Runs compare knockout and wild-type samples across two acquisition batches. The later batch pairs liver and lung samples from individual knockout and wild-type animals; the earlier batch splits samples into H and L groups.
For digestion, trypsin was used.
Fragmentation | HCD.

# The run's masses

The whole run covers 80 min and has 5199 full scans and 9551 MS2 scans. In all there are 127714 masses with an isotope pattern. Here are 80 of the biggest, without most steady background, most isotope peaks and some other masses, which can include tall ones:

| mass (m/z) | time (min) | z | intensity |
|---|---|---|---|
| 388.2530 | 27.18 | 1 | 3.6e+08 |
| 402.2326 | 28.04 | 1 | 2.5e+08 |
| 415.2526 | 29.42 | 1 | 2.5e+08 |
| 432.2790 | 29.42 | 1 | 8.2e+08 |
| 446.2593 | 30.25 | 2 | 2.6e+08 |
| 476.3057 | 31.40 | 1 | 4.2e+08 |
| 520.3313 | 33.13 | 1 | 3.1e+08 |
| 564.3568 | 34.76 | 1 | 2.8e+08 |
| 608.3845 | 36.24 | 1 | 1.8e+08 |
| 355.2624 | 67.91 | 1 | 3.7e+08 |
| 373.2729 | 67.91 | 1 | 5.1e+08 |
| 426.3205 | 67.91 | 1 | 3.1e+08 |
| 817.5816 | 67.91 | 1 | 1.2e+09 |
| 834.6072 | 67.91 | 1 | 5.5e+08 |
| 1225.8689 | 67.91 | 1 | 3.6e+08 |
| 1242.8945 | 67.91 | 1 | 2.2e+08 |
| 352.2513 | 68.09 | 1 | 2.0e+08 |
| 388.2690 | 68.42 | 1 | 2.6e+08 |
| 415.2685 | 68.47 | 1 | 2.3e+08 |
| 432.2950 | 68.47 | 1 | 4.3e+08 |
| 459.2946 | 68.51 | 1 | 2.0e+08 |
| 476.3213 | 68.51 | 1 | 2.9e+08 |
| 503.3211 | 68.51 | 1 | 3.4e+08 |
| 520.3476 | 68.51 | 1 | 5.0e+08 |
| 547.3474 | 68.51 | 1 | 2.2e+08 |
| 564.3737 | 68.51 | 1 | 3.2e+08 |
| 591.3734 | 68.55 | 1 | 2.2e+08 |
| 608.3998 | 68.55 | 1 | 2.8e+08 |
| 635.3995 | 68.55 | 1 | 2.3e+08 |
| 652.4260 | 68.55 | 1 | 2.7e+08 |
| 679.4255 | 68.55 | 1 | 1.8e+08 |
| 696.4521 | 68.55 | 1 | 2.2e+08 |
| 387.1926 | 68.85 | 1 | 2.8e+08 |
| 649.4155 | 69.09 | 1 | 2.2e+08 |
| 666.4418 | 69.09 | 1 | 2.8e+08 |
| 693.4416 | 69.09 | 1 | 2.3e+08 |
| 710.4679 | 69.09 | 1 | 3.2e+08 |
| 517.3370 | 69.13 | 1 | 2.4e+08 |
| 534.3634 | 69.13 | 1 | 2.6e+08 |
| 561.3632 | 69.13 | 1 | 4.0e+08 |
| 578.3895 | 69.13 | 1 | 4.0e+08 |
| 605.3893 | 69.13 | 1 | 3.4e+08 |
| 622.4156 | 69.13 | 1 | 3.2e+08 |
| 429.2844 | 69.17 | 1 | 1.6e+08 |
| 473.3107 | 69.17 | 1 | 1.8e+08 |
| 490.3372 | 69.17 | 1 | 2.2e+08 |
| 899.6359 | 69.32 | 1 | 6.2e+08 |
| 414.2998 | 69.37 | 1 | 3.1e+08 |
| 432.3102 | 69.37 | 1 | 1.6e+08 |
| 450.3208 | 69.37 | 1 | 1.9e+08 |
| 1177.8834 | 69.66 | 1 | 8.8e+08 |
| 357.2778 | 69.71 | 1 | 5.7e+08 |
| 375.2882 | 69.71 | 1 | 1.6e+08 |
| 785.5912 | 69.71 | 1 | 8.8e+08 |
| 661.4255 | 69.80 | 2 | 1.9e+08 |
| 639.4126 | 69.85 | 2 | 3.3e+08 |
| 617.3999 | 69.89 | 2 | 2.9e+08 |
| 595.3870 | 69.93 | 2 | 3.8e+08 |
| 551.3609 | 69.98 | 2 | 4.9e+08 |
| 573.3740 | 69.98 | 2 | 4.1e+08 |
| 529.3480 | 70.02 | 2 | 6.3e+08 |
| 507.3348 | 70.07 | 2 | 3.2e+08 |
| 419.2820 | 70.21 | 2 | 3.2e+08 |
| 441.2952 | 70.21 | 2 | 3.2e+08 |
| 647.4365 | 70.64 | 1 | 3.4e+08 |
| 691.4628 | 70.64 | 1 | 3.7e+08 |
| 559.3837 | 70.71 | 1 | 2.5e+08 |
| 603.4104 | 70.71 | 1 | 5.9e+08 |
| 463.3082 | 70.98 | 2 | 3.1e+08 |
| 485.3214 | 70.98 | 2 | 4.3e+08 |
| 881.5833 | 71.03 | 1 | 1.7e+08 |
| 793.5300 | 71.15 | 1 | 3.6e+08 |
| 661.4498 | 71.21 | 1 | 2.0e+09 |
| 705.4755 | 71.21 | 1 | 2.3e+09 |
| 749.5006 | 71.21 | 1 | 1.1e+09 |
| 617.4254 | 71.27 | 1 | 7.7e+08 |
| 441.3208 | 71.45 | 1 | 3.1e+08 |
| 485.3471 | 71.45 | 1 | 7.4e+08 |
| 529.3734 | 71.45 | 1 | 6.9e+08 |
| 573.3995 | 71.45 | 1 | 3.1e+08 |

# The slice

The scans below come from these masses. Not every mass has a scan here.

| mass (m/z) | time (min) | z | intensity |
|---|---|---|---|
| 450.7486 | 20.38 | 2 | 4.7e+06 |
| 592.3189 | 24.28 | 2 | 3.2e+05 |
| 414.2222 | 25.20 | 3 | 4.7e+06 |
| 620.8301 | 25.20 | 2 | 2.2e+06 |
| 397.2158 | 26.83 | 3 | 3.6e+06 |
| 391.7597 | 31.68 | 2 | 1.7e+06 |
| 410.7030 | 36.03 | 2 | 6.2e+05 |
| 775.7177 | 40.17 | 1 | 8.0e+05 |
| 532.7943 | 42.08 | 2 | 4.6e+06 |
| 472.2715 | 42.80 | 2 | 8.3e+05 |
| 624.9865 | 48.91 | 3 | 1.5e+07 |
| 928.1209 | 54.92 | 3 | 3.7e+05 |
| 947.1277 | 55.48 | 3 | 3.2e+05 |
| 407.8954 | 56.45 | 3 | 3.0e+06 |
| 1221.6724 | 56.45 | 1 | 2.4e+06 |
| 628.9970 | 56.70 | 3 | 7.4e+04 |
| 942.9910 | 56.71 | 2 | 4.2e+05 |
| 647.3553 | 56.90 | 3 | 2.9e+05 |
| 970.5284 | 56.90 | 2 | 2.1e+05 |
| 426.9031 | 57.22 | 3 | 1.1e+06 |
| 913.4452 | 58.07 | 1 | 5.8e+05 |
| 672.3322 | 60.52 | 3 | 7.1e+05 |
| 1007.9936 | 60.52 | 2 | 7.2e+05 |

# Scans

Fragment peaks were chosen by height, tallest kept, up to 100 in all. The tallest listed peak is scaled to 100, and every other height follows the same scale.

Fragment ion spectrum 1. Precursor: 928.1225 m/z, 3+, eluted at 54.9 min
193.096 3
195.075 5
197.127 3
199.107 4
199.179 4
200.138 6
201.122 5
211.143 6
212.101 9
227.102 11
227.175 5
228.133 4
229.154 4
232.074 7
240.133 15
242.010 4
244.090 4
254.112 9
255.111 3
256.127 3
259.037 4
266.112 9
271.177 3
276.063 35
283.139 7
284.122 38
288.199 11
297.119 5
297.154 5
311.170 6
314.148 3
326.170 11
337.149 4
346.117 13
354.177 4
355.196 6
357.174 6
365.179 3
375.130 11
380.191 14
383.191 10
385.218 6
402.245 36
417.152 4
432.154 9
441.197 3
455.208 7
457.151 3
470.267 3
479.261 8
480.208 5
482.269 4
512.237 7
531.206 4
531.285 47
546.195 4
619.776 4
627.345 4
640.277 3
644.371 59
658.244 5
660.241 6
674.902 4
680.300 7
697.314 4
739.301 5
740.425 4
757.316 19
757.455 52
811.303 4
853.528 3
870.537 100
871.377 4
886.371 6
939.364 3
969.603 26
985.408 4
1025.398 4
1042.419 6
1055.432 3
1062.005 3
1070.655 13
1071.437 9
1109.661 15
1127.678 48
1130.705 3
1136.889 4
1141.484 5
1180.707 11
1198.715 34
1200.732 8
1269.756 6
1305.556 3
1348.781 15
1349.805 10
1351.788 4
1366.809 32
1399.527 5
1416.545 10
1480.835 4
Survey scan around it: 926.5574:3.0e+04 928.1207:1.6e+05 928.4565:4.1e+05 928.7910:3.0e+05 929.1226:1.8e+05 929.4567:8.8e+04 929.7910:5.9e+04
Marked peaks: 199.11 = int. PE-CO, 199.18 = int. IL-CO, 200.14 = int. NL-CO, 201.12 = int. TV, 212.10 = int. NP, 227.10 = int. PE, 227.18 = int. IL, 228.13 = int. NL, 232.07 = int. AC(cam), 240.13 = int. PAA, 244.09 = int. EN, 266.11 = int. GPE-H2O, 271.18 = y2-NH3, 276.06 = b2, 283.14 = int. ANP, 284.12 = int. GPE, 288.20 = y2, 297.15 = int. PAAG, 326.17 = int. PEV, 346.12 = int. NAC(cam), 354.18 = int. ANPA, 357.17 = int. LEN, 375.13 = b3, 383.19 = int. VGPE, 385.22 = y3-NH3, 402.25 = y3, 417.15 = int. NAC(cam)A, 432.15 = b4, 455.21 = int. PEVE, 531.29 = y4, 627.35 = y5-NH3, 644.37 = y5, 658.24 = b6, 674.90 = y13-H2O^2, 739.30 = b7-H2O, 740.43 = y6-NH3, 757.32 = b7, 757.46 = y6, 870.54 = y7, 886.37 = b8, 969.60 = y8, 1070.66 = y9, 1071.44 = b10, 1109.66 = y10-H2O, 1127.68 = y10, 1180.71 = y11-H2O, 1198.72 = y11, 1269.76 = y12, 1348.78 = y13-H2O, 1349.81 = y13-H2O isotope, 1366.81 = y13, 1399.53 = b13-NH3, 1416.55 = b13, 1480.84 = y14
ID: DC(cam)VGPEVENAC(cam)ANPAAGTVILLENLR
Confidence in the match: 0.99
Close rivals: none

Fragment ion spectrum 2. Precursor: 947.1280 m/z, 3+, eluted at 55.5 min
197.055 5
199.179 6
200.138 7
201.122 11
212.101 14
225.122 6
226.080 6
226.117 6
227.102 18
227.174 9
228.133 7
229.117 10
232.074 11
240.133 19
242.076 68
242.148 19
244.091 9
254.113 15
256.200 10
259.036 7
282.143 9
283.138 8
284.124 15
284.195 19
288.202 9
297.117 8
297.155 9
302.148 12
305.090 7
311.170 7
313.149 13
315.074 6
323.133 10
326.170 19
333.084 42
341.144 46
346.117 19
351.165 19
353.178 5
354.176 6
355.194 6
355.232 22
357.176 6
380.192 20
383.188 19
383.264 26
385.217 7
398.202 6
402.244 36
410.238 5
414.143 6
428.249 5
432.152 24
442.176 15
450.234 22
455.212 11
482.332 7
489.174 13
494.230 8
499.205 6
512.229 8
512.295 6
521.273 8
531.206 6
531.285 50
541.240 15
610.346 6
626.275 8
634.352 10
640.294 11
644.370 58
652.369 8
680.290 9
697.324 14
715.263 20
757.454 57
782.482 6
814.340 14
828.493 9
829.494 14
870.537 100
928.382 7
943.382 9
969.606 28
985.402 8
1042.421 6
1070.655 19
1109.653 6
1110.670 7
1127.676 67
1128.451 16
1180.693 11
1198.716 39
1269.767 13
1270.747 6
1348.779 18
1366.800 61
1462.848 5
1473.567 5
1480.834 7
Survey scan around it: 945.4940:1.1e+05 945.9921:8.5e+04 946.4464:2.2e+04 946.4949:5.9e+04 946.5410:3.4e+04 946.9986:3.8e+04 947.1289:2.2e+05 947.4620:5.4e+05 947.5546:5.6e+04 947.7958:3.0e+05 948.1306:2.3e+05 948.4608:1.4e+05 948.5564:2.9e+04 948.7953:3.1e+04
Compared with scan 1, this peptide measures about 57.02 Da heavier. Recurring here: that scan's y6, y7, y8, y9, y10, y11, y13 and y14. Shifted by that mass: scan 1's b2 to 333.08, b3 to 432.15, b4 to 489.17, b6 to 715.26, b7 to 814.34.
Marked peaks: 199.18 = int. IL-CO, 200.14 = int. NL-CO, 201.12 = int. TV, 212.10 = int. NP, 226.08 = int. EN-H2O, 227.10 = int. PE, 227.17 = int. IL, 228.13 = int. NL, 229.12 = int. EV, 232.07 = int. AC(cam), 240.13 = int. PAA, 244.09 = int. EN, 283.14 = int. ANP, 284.12 = int. GPE, 288.20 = y2, 297.16 = int. PAAG, 305.09 = a2, 315.07 = b2-H2O, 326.17 = int. PEV, 333.08 = b2, 346.12 = int. NAC(cam), 354.18 = int. ANPA, 357.18 = int. LEN, 383.19 = int. VGPE, 385.22 = y3-NH3, 398.20 = int. PAAGT, 402.24 = y3, 414.14 = b3-H2O, 432.15 = b3, 455.21 = int. PEVE, 489.17 = b4, 531.29 = y4, 640.29 = int. PEVENA, 644.37 = y5, 715.26 = b6, 757.45 = y6, 814.34 = b7, 870.54 = y7, 943.38 = b8, 969.61 = y8, 1070.66 = y9, 1109.65 = y10-H2O, 1110.67 = y10-H2O isotope, 1127.68 = y10, 1128.45 = b10, 1180.69 = y11-H2O, 1198.72 = y11, 1348.78 = y13-H2O, 1366.80 = y13, 1473.57 = b13, 1480.83 = y14
ID: (cam)-DC(cam)VGPEVENAC(cam)ANPAAGTVILLENLR
Confidence in the match: 0.85
Close rivals: none

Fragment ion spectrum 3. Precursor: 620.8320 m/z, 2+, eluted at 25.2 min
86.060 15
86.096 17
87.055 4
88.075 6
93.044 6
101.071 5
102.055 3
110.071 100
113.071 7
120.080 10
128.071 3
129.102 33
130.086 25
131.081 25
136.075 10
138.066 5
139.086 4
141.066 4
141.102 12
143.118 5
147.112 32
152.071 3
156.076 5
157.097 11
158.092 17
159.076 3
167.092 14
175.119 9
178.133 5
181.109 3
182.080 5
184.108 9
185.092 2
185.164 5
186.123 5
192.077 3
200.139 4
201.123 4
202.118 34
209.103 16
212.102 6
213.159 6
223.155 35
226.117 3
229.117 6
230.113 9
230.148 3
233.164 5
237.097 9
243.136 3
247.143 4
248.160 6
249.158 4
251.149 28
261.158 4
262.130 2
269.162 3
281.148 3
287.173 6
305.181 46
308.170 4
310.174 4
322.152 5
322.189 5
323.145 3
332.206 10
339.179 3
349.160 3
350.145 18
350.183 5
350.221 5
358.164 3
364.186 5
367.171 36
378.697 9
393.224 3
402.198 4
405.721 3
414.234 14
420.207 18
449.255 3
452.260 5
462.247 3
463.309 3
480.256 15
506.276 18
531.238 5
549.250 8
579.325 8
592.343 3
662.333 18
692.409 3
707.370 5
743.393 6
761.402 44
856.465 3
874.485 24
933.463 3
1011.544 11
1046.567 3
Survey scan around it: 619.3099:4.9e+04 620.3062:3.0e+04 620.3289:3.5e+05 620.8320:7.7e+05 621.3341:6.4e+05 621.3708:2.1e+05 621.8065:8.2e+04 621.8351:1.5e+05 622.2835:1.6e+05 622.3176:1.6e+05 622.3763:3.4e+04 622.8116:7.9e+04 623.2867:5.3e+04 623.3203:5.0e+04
Marked peaks: 86.10 = imm. L/I, 102.06 = imm. E, 110.07 = imm. H, 129.10 = y1-H2O, 130.09 = y1-NH3, 131.08 = a1, 147.11 = y1, 159.08 = b1, 181.11 = int. AH-CO, 185.16 = int. IV-CO, 202.12 = a2, 209.10 = int. AH, 212.10 = b2-H2O, 213.16 = int. IV, 223.16 = int. HI-CO, 230.11 = b2, 230.15 = y2-H2O, 243.14 = int. LE, 248.16 = y2, 251.15 = int. HI, 287.17 = y3-H2O, 305.18 = y3, 322.19 = int. AHI, 339.18 = a3, 349.16 = b3-H2O, 350.22 = int. HIV, 358.16 = int. LED, 367.17 = b3, 402.20 = y4-H2O, 420.21 = y4, 452.26 = a4, 462.25 = b4-H2O, 480.26 = b4, 506.28 = y9^2, 531.24 = y5-H2O, 549.25 = y5, 579.33 = b5, 662.33 = y6, 692.41 = b6, 743.39 = y7-H2O, 761.40 = y7, 874.49 = y8, 1011.54 = y9
ID: (cam)-TAHIVLEDGTK
Confidence in the match: 0.90
Close rivals: none

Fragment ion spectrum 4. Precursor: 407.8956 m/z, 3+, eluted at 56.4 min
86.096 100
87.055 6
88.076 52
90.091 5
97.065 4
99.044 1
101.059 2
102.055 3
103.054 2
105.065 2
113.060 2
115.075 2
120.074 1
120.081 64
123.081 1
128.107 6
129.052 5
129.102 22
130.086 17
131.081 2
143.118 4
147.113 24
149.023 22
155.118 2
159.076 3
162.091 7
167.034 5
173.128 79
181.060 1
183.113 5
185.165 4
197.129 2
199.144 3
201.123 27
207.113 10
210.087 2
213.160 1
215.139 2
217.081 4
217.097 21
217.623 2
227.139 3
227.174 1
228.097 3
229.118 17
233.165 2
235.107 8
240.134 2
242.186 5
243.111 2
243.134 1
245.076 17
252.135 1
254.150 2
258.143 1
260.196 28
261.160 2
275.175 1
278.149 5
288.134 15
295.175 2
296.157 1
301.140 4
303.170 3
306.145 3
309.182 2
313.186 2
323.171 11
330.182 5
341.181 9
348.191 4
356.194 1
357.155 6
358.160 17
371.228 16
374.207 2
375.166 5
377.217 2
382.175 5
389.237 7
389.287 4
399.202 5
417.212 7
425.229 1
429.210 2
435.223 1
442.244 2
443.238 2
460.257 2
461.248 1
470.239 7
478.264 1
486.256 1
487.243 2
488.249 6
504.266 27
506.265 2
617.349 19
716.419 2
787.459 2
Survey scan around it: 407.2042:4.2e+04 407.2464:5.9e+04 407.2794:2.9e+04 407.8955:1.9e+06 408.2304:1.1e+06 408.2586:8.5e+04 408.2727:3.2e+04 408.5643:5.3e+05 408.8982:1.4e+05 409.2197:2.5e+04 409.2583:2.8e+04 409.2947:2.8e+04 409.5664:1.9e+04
Marked peaks: 86.10 = imm. L/I, 102.06 = imm. E, 120.08 = imm. F, 129.10 = y1-H2O, 130.09 = y1-NH3, 131.08 = int. SA-CO, 147.11 = y1, 159.08 = int. SA, 173.13 = a2, 183.11 = b2-H2O, 185.17 = int. VL-CO, 201.12 = b2, 207.11 = int. FS-CO, 213.16 = int. VL, 215.14 = int. EL-CO, 217.08 = int. DE-CO, 217.10 = int. FS-H2O, 229.12 = int. LD, 233.17 = int. IF-CO, 235.11 = int. FS, 240.13 = int. SAV-H2O, 242.19 = y2-H2O, 243.13 = int. EL, 245.08 = int. DE, 258.14 = int. SAV, 260.20 = y2, 261.16 = int. IF, 288.13 = int. FSA-H2O, 306.15 = int. FSA, 309.18 = y5^2, 330.18 = b3-H2O, 348.19 = b3, 358.16 = int. LDE, 371.23 = y3-H2O, 389.24 = y3, 417.21 = b4-H2O, 435.22 = b4, 478.26 = a5, 486.26 = y4-H2O, 487.24 = y4-NH3, 488.25 = b5-H2O, 504.27 = y4, 506.27 = b5, 617.35 = y5, 716.42 = y6, 787.46 = y7
ID: SIFSAVLDELK
Confidence in the match: 0.99
Close rivals: none

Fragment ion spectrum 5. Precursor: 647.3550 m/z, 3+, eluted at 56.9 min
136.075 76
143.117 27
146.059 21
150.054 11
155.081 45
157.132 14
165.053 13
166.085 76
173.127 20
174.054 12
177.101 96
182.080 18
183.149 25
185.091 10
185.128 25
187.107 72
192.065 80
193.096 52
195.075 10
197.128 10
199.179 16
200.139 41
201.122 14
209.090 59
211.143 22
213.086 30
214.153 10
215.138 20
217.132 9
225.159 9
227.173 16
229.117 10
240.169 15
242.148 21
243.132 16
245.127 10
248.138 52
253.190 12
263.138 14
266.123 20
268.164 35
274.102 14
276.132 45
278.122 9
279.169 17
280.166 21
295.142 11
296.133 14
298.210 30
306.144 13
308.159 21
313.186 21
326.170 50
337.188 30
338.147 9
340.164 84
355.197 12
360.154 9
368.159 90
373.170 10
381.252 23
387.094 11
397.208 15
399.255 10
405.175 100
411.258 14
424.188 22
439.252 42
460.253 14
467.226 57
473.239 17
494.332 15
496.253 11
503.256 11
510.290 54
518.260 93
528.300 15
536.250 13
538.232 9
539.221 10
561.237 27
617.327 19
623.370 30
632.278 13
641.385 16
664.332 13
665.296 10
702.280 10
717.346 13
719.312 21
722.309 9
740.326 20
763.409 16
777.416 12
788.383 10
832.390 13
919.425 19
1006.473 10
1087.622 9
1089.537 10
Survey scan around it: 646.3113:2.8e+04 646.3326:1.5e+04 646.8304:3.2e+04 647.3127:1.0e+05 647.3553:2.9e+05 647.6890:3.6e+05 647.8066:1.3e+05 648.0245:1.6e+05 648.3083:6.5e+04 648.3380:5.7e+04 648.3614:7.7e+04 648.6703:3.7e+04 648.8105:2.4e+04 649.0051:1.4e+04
Marked peaks: 136.08 = imm. Y, 182.08 = y1, 213.09 = b2-H2O, 326.17 = b3-H2O, 360.15 = y6^2, 424.19 = y3, 439.25 = b4-H2O, 510.29 = b5-H2O, 528.30 = b5, 536.25 = y10-H2O^2, 561.24 = y4, 623.37 = b6-H2O, 632.28 = y5, 641.39 = b6, 702.28 = y6-NH3, 719.31 = y6, 832.39 = y7, 919.43 = y8, 1089.54 = y10
ID: ETLLALLPGLSISAHQNY
Confidence in the match: 0.99
Close rivals: none

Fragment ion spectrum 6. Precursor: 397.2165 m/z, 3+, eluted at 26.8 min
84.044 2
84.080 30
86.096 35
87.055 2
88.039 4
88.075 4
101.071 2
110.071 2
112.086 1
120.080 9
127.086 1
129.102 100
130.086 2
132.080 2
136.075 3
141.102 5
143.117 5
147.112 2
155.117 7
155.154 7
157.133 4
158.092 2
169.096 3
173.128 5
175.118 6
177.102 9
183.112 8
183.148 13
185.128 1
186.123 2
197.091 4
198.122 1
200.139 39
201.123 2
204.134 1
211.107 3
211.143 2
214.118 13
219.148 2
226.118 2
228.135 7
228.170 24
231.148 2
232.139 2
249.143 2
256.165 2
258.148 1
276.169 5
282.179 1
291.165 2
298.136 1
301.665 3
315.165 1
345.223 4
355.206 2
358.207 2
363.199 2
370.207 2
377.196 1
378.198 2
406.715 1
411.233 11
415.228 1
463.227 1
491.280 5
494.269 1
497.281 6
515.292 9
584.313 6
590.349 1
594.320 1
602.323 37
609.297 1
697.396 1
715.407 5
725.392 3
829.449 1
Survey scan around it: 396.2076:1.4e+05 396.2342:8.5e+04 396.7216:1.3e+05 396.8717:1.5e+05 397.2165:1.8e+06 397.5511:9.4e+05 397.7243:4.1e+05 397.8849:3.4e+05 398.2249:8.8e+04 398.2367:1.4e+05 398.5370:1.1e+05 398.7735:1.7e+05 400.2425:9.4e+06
Marked peaks: 84.08 = imm. K-NH3, 86.10 = imm. L/I, 87.06 = imm. N, 112.09 = imm. R-NH3, 158.09 = y1-NH3, 175.12 = y1, 211.14 = b2-NH3, 228.17 = b2, 406.72 = b7-NH3^2, 415.23 = b7^2, 829.45 = b7
ID: KVC(cam)TNIIE(cam)R
Confidence in the match: 0.40
Close rivals: none

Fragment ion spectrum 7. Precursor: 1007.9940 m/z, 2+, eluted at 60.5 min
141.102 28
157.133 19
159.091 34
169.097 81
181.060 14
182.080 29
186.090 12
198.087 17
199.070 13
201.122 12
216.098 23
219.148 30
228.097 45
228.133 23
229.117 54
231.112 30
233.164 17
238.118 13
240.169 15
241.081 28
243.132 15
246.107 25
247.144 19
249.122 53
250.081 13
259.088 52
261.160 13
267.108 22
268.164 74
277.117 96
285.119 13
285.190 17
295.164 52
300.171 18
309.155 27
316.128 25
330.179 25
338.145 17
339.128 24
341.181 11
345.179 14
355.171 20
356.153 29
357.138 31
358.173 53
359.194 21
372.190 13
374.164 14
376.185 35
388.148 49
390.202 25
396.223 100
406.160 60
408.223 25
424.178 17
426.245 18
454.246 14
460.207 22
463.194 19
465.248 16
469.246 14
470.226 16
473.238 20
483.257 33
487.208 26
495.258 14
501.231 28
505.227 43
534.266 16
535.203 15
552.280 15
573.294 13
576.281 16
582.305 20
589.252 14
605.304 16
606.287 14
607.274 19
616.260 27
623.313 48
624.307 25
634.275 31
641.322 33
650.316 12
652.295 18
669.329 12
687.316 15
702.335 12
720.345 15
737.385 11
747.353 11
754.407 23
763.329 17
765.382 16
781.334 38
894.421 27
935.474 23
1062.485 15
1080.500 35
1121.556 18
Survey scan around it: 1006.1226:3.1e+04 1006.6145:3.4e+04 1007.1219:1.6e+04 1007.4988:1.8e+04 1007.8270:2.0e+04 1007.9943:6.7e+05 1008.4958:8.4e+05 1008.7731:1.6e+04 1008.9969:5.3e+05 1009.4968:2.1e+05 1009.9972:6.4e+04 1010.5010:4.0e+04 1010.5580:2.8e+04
Marked peaks: 159.09 = imm. W, 182.08 = y1, 228.10 = int. SSA-H2O, 246.11 = int. SSA, 249.12 = a2, 268.16 = int. PAV, 277.12 = b2, 295.16 = y2, 355.17 = int. WPA, 358.17 = b3-H2O, 359.19 = int. SSAL, 372.19 = int. EFI-H2O, 374.16 = int. QSSA, 376.19 = b3, 388.15 = int. EEF-H2O, 390.20 = int. EFI, 396.22 = int. PAVQ, 406.16 = int. EEF, 454.25 = int. WPAV, 483.26 = int. PAVQS, 505.23 = b4, 576.28 = int. EFIW, 616.26 = b5-H2O, 634.28 = b5, 650.32 = y6-H2O, 763.33 = b6-H2O, 781.33 = b6, 894.42 = b7, 935.47 = y9, 1062.49 = b8-H2O, 1080.50 = b8, 1121.56 = y10
ID: EFVEEFIWPAVQSSALY
Confidence in the match: 0.99
Close rivals: none

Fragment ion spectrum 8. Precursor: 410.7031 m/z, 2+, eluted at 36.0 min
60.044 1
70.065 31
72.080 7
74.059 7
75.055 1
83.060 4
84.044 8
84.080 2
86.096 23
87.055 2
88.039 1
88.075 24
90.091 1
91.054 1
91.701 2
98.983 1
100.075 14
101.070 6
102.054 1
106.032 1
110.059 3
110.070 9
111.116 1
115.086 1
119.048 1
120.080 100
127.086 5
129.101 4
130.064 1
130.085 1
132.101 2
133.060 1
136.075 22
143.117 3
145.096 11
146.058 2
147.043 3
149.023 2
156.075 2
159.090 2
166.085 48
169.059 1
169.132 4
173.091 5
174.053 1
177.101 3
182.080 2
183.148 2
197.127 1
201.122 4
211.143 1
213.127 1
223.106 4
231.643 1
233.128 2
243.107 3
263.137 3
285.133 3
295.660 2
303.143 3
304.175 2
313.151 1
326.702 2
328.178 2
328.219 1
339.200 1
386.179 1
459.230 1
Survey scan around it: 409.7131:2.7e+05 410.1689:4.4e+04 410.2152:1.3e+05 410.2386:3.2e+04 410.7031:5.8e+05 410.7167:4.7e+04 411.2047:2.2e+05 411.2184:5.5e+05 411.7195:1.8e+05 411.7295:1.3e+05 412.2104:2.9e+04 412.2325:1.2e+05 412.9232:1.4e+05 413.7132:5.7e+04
Marked peaks: none made
ID: no reliable match

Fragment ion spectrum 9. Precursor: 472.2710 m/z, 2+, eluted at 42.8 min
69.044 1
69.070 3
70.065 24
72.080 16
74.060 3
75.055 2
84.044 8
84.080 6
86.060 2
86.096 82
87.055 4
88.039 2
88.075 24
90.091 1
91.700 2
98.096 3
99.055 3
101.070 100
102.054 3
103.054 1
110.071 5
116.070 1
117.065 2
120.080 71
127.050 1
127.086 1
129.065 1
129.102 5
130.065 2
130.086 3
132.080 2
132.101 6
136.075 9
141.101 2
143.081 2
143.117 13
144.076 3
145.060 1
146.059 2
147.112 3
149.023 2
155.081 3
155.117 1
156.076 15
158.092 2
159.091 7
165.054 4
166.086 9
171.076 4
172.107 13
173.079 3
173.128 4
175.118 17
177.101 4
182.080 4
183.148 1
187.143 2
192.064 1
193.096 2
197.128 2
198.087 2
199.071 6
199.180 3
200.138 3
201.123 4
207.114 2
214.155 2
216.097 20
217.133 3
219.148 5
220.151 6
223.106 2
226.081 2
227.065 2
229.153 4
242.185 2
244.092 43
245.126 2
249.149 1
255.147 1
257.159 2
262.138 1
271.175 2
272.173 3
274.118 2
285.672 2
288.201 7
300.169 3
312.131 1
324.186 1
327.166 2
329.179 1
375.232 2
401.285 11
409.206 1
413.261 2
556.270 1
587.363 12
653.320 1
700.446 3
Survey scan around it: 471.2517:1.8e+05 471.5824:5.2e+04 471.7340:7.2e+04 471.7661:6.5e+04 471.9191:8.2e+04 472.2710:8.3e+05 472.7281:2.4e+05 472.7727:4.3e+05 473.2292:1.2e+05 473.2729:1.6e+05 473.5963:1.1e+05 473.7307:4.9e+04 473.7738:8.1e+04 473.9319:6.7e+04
Marked peaks: 86.10 = imm. L/I, 88.04 = imm. D, 101.07 = a1, 129.07 = b1, 158.09 = y1-NH3, 159.09 = imm. W, 175.12 = y1, 216.10 = a2, 226.08 = b2-H2O, 244.09 = b2, 271.18 = y2-NH3, 272.17 = int. IW-CO, 285.67 = y4-NH3^2, 288.20 = y2, 300.17 = int. IW, 329.18 = a3, 401.29 = y3, 587.36 = y4, 700.45 = y5
ID: (cam)-ADIWLIR
Confidence in the match: 0.80
Close rivals: none

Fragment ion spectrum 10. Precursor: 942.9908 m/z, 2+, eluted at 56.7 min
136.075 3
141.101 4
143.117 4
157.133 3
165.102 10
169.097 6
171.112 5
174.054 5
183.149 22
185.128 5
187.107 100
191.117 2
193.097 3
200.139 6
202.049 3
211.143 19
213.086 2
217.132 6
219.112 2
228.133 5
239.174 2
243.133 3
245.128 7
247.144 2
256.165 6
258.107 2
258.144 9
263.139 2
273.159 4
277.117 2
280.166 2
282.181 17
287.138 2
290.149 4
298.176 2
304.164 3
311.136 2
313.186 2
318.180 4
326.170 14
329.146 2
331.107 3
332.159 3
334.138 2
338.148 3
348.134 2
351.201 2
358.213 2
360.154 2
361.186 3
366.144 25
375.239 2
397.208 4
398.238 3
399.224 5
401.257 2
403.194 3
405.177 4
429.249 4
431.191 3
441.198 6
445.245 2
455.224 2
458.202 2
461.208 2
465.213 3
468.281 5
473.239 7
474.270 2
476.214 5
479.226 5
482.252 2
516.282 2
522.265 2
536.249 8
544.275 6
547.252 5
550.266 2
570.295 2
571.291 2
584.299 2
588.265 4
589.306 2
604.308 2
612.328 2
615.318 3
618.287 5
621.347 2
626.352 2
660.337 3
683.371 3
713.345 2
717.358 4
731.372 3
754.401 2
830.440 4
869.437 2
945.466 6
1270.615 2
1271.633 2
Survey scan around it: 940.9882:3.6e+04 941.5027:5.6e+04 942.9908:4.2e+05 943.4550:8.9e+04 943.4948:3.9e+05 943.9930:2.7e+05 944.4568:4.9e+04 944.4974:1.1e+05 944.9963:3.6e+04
Marked peaks: 157.13 = a2, 169.10 = y2-H2O, 185.13 = b2, 187.11 = y2, 256.17 = b3, 258.11 = int. ADA, 258.14 = y3, 282.18 = int. PLA, 290.15 = int. AAF, 326.17 = int. DPI, 329.15 = int. ADAA, 334.14 = int. FAD, 358.21 = int. FPL, 360.15 = int. DFP, 361.19 = int. AAFA, 405.18 = int. AFAD, 429.25 = int. FPLA, 441.20 = int. DPID, 468.28 = y5, 473.24 = int. PIDF, 474.27 = b5, 570.30 = int. PIDFP, 571.29 = b6-H2O, 660.34 = b7, 683.37 = int. PIDFPL, 731.37 = b8, 830.44 = b9, 945.47 = b10
ID: IAAFADAAVDPIDFPLAPA
Confidence in the match: 0.99
Close rivals: none

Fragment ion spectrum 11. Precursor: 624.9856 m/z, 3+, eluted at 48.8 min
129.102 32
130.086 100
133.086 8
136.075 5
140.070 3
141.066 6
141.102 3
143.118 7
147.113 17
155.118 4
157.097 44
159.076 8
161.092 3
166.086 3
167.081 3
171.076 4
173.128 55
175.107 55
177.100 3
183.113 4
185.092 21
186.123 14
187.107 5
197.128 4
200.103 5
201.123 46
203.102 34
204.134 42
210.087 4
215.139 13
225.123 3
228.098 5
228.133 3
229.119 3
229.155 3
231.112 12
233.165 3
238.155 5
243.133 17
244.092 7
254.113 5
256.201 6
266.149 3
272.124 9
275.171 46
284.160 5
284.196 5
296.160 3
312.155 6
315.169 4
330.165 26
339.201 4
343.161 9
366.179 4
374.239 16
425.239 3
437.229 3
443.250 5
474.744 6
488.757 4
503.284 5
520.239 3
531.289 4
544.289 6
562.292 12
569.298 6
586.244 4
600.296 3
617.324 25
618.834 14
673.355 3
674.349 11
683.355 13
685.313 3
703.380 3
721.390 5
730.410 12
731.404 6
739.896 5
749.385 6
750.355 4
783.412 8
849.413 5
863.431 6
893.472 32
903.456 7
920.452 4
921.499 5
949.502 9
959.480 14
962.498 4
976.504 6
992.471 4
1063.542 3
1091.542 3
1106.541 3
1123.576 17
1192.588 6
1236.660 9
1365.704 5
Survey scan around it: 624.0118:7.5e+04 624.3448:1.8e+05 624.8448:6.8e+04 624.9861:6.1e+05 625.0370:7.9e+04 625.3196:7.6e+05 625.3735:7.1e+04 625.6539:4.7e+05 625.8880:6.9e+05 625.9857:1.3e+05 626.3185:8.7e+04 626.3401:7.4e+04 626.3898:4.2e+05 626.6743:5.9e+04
Marked peaks: 129.10 = y1-H2O, 130.09 = y1-NH3, 136.08 = imm. Y, 147.11 = y1, 173.13 = int. SL-CO, 175.11 = a2, 183.11 = int. SL-H2O, 185.09 = b2-H2O, 186.12 = y2-H2O, 187.11 = y2-NH3, 201.12 = int. SL, 203.10 = b2, 204.13 = y2, 228.13 = int. LN, 229.12 = int. EV, 244.09 = int. NE, 272.12 = b3-H2O, 275.17 = y3, 343.16 = int. NEV, 374.24 = y4, 503.28 = y5, 520.24 = int. YLNE, 600.30 = y6-NH3, 617.32 = y6, 730.41 = y7, 731.40 = y7 isotope, 893.47 = y8
ID: TTSLE(cam)LFMYLNEVAGK
Confidence in the match: 0.15
Close rivals: TTSLELFM(cam)YLNEVAGK (0.10)

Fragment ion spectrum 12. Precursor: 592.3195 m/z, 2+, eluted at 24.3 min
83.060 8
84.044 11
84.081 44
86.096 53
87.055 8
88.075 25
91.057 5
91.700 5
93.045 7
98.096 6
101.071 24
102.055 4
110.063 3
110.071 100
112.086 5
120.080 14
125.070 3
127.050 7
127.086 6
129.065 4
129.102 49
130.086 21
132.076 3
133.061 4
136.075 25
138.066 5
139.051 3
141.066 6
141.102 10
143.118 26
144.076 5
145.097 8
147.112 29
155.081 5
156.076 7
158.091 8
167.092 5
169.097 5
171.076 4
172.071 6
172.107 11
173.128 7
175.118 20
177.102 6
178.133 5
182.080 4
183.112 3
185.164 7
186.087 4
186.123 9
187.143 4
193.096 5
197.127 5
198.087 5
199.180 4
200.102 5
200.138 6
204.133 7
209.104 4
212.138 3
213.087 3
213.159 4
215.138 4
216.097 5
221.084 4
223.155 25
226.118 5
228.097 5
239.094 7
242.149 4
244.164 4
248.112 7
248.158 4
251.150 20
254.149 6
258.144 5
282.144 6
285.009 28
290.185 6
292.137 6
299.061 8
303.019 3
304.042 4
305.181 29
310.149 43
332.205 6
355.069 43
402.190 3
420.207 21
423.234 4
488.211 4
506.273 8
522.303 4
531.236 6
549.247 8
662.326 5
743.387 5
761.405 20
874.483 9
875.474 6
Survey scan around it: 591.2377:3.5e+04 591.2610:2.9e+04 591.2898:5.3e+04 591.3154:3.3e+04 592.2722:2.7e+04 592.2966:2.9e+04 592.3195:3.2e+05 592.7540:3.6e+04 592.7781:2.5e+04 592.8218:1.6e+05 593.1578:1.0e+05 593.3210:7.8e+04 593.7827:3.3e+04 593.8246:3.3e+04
Relative to scan 3, this peptide measures about 57.03 Da lighter. Recurring here: scan 3's y2, y3, y4, y5, y6, y7, y8 and y9^2. Moved by the same mass: scan 3's b3 to 310.15, b4 to 423.23, b5 to 522.30.
Marked peaks: 84.04 = imm. E-H2O, 84.08 = imm. K-NH3, 86.10 = imm. L/I, 102.06 = imm. E, 110.07 = imm. H, 129.10 = y1-H2O, 130.09 = y1-NH3, 145.10 = a2, 147.11 = y1, 155.08 = b2-H2O, 248.16 = y2, 292.14 = b3-H2O, 305.18 = y3, 310.15 = b3, 402.19 = y4-H2O, 420.21 = y4, 423.23 = b4, 506.27 = y9^2, 522.30 = b5, 531.24 = y5-H2O, 549.25 = y5, 662.33 = y6, 743.39 = y7-H2O, 761.41 = y7, 874.48 = y8, 875.47 = y8 isotope
ID: TAHIVLEDGTK
Confidence in the match: 0.99
Close rivals: none

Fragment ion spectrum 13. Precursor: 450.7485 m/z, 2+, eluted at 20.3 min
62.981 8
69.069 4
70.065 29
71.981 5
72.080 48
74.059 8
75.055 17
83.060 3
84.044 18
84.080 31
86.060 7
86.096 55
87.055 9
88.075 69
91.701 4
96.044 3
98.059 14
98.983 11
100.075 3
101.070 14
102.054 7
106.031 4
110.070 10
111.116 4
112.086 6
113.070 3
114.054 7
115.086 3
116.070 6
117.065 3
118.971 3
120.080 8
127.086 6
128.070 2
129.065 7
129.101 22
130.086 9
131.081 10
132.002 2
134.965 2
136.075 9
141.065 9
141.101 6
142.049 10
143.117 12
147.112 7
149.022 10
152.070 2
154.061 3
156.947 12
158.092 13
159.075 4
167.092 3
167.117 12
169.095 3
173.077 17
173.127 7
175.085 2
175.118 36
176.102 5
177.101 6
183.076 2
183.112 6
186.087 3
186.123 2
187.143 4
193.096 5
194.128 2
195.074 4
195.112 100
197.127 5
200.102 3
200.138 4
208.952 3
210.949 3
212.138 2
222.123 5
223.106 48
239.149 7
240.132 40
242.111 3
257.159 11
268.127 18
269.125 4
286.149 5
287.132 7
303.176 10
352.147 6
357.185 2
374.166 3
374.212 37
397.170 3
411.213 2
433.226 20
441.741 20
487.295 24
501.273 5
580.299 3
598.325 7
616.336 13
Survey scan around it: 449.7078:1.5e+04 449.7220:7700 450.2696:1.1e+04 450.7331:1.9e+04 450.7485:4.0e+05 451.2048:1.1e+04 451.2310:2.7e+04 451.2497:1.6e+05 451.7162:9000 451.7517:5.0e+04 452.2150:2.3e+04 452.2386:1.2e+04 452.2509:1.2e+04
Marked peaks: 72.08 = imm. V, 84.04 = imm. E-H2O, 86.10 = imm. L/I, 101.07 = imm. Q, 102.05 = imm. E, 112.09 = imm. R-NH3, 158.09 = a1, 175.12 = y1, 186.09 = b1, 257.16 = a2, 268.13 = b2-NH3, 269.13 = b2-NH3 isotope, 286.15 = y2-NH3, 303.18 = y2, 357.19 = y3-NH3, 374.21 = y3, 397.17 = b3-NH3, 441.74 = prec-H2O^2, 487.30 = y4, 616.34 = y5
ID: (cam)-QVEIAQR
Confidence in the match: 0.65
Close rivals: none

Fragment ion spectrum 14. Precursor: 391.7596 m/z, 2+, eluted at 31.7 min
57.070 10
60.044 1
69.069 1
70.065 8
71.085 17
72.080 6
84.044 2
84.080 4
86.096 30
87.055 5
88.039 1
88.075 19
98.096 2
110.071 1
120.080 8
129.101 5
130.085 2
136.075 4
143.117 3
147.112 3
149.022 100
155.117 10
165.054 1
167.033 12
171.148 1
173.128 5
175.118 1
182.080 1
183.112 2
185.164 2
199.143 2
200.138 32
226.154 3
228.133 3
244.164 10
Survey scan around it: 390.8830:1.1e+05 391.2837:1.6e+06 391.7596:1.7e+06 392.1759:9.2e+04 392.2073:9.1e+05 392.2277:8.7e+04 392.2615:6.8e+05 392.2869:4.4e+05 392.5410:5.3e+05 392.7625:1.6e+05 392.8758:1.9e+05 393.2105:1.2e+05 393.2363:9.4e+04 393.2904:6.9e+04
Marked peaks: 70.07 = imm. P, 72.08 = imm. V, 84.08 = imm. K-NH3, 86.10 = imm. L/I, 87.06 = a1, 129.10 = y1-H2O, 130.09 = y1-NH3, 147.11 = y1, 200.14 = a2, 226.15 = y2-H2O, 228.13 = b2, 244.16 = y2
ID: (cam)-GIVVIPK
Confidence in the match: 0.65
Close rivals: none

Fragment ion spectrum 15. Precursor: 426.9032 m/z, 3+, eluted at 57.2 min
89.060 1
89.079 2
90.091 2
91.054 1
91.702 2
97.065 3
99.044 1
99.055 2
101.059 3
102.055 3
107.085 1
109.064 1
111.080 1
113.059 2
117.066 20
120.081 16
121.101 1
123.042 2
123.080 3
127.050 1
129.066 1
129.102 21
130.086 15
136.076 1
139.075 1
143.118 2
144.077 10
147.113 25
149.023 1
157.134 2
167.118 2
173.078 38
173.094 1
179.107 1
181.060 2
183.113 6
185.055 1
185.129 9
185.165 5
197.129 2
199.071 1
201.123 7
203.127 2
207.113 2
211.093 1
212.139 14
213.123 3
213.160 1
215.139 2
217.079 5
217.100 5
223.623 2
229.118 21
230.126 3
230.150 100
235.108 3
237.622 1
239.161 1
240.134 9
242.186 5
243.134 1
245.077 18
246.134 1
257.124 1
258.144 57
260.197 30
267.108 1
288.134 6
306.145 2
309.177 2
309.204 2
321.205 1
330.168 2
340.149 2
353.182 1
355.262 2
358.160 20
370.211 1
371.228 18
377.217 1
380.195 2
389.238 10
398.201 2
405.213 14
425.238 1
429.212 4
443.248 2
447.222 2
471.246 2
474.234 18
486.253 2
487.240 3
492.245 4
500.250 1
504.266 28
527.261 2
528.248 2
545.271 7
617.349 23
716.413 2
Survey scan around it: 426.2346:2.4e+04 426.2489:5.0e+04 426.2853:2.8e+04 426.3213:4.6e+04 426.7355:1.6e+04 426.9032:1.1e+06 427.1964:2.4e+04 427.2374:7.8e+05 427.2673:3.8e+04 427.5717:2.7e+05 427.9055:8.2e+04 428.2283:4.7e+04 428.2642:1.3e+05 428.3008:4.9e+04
Compared with scan 4, the neutral mass is about 57.02 Da heavier. Shared peaks include that scan's y1, y2, y3, y4, y5, y5^2 and y6. Shifted by that mass: that scan's b2 to 258.14, b3 to 405.21, b4 to 492.25.
Marked peaks: 102.06 = imm. E, 117.07 = a1, 120.08 = imm. F, 129.10 = y1-H2O, 130.09 = y1-NH3, 147.11 = y1, 185.17 = int. VL-CO, 201.12 = int. LD-CO, 207.11 = int. FS-CO, 213.16 = int. VL, 215.14 = int. EL-CO, 217.08 = int. DE-CO, 217.10 = int. FS-H2O, 229.12 = int. LD, 230.15 = a2, 235.11 = int. FS, 240.13 = b2-H2O, 242.19 = y2-H2O, 243.13 = int. EL, 245.08 = int. DE, 258.14 = b2, 260.20 = y2, 288.13 = int. FSA-H2O, 306.15 = int. FSA, 309.18 = y5^2, 340.15 = int. LDE-H2O, 358.16 = int. LDE, 371.23 = y3-H2O, 377.22 = a3, 389.24 = y3, 405.21 = b3, 471.25 = int. LDEL, 474.23 = b4-H2O, 486.25 = y4-H2O, 487.24 = y4-NH3, 492.25 = b4, 504.27 = y4, 545.27 = b5-H2O, 617.35 = y5, 716.41 = y6
ID: (cam)-SIFSAVLDELK
Confidence in the match: 0.70
Close rivals: none

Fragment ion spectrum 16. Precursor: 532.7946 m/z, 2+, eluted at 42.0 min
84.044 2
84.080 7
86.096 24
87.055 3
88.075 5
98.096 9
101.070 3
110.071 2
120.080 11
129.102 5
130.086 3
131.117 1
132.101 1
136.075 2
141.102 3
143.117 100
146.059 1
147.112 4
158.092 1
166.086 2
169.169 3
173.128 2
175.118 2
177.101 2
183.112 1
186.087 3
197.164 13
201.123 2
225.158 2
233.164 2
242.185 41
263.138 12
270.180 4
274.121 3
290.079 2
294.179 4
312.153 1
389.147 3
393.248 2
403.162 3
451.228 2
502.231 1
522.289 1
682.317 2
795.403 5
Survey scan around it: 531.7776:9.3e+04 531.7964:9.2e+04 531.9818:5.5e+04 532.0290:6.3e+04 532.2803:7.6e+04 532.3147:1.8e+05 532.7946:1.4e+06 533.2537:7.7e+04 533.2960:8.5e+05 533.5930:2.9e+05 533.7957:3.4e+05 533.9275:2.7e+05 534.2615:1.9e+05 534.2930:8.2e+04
Marked peaks: 84.04 = imm. E-H2O, 84.08 = imm. K-NH3, 86.10 = imm. L/I, 120.08 = imm. F, 129.10 = y1-H2O, 130.09 = y1-NH3, 143.12 = a1, 147.11 = y1, 242.19 = a2, 270.18 = b2, 274.12 = int. LC(cam), 290.08 = int. C(cam)E, 294.18 = y2, 389.15 = int. C(cam)EV, 393.25 = y3, 403.16 = int. LC(cam)E, 502.23 = int. VLC(cam)E, 522.29 = y4, 682.32 = y5, 795.40 = y6
ID: (cam)-LVLC(cam)EVFK
Confidence in the match: 0.75
Close rivals: none

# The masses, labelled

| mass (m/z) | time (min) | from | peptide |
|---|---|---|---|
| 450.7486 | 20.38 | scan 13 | (cam)-QVEIAQR (uncertain) |
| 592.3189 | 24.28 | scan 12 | TAHIVLEDGTK |
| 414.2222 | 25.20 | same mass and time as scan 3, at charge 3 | (cam)-TAHIVLEDGTK |
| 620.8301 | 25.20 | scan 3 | (cam)-TAHIVLEDGTK |
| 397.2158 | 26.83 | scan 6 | KVC(cam)TNIIE(cam)R (only a guess) |
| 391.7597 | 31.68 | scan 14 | (cam)-GIVVIPK (uncertain) |
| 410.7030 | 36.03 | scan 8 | not assigned |
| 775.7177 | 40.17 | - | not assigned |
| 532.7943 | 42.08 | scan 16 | (cam)-LVLC(cam)EVFK (uncertain) |
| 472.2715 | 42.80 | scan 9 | (cam)-ADIWLIR (uncertain) |
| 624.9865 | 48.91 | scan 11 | TTSLE(cam)LFMYLNEVAGK (only a guess) |
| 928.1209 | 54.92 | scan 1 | DC(cam)VGPEVENAC(cam)ANPAAGTVILLENLR |
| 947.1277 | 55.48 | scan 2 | (cam)-DC(cam)VGPEVENAC(cam)ANPAAGTVILLENLR |
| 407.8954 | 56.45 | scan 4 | SIFSAVLDELK |
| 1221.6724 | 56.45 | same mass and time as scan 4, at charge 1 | SIFSAVLDELK |
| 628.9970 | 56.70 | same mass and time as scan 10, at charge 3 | IAAFADAAVDPIDFPLAPA |
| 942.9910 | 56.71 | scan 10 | IAAFADAAVDPIDFPLAPA |
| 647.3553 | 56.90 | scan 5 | ETLLALLPGLSISAHQNY |
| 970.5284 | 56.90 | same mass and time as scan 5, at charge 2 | ETLLALLPGLSISAHQNY |
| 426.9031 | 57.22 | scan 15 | (cam)-SIFSAVLDELK (uncertain) |
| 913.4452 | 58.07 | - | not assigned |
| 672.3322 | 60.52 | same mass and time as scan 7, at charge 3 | EFVEEFIWPAVQSSALY |
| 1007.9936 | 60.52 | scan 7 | EFVEEFIWPAVQSSALY |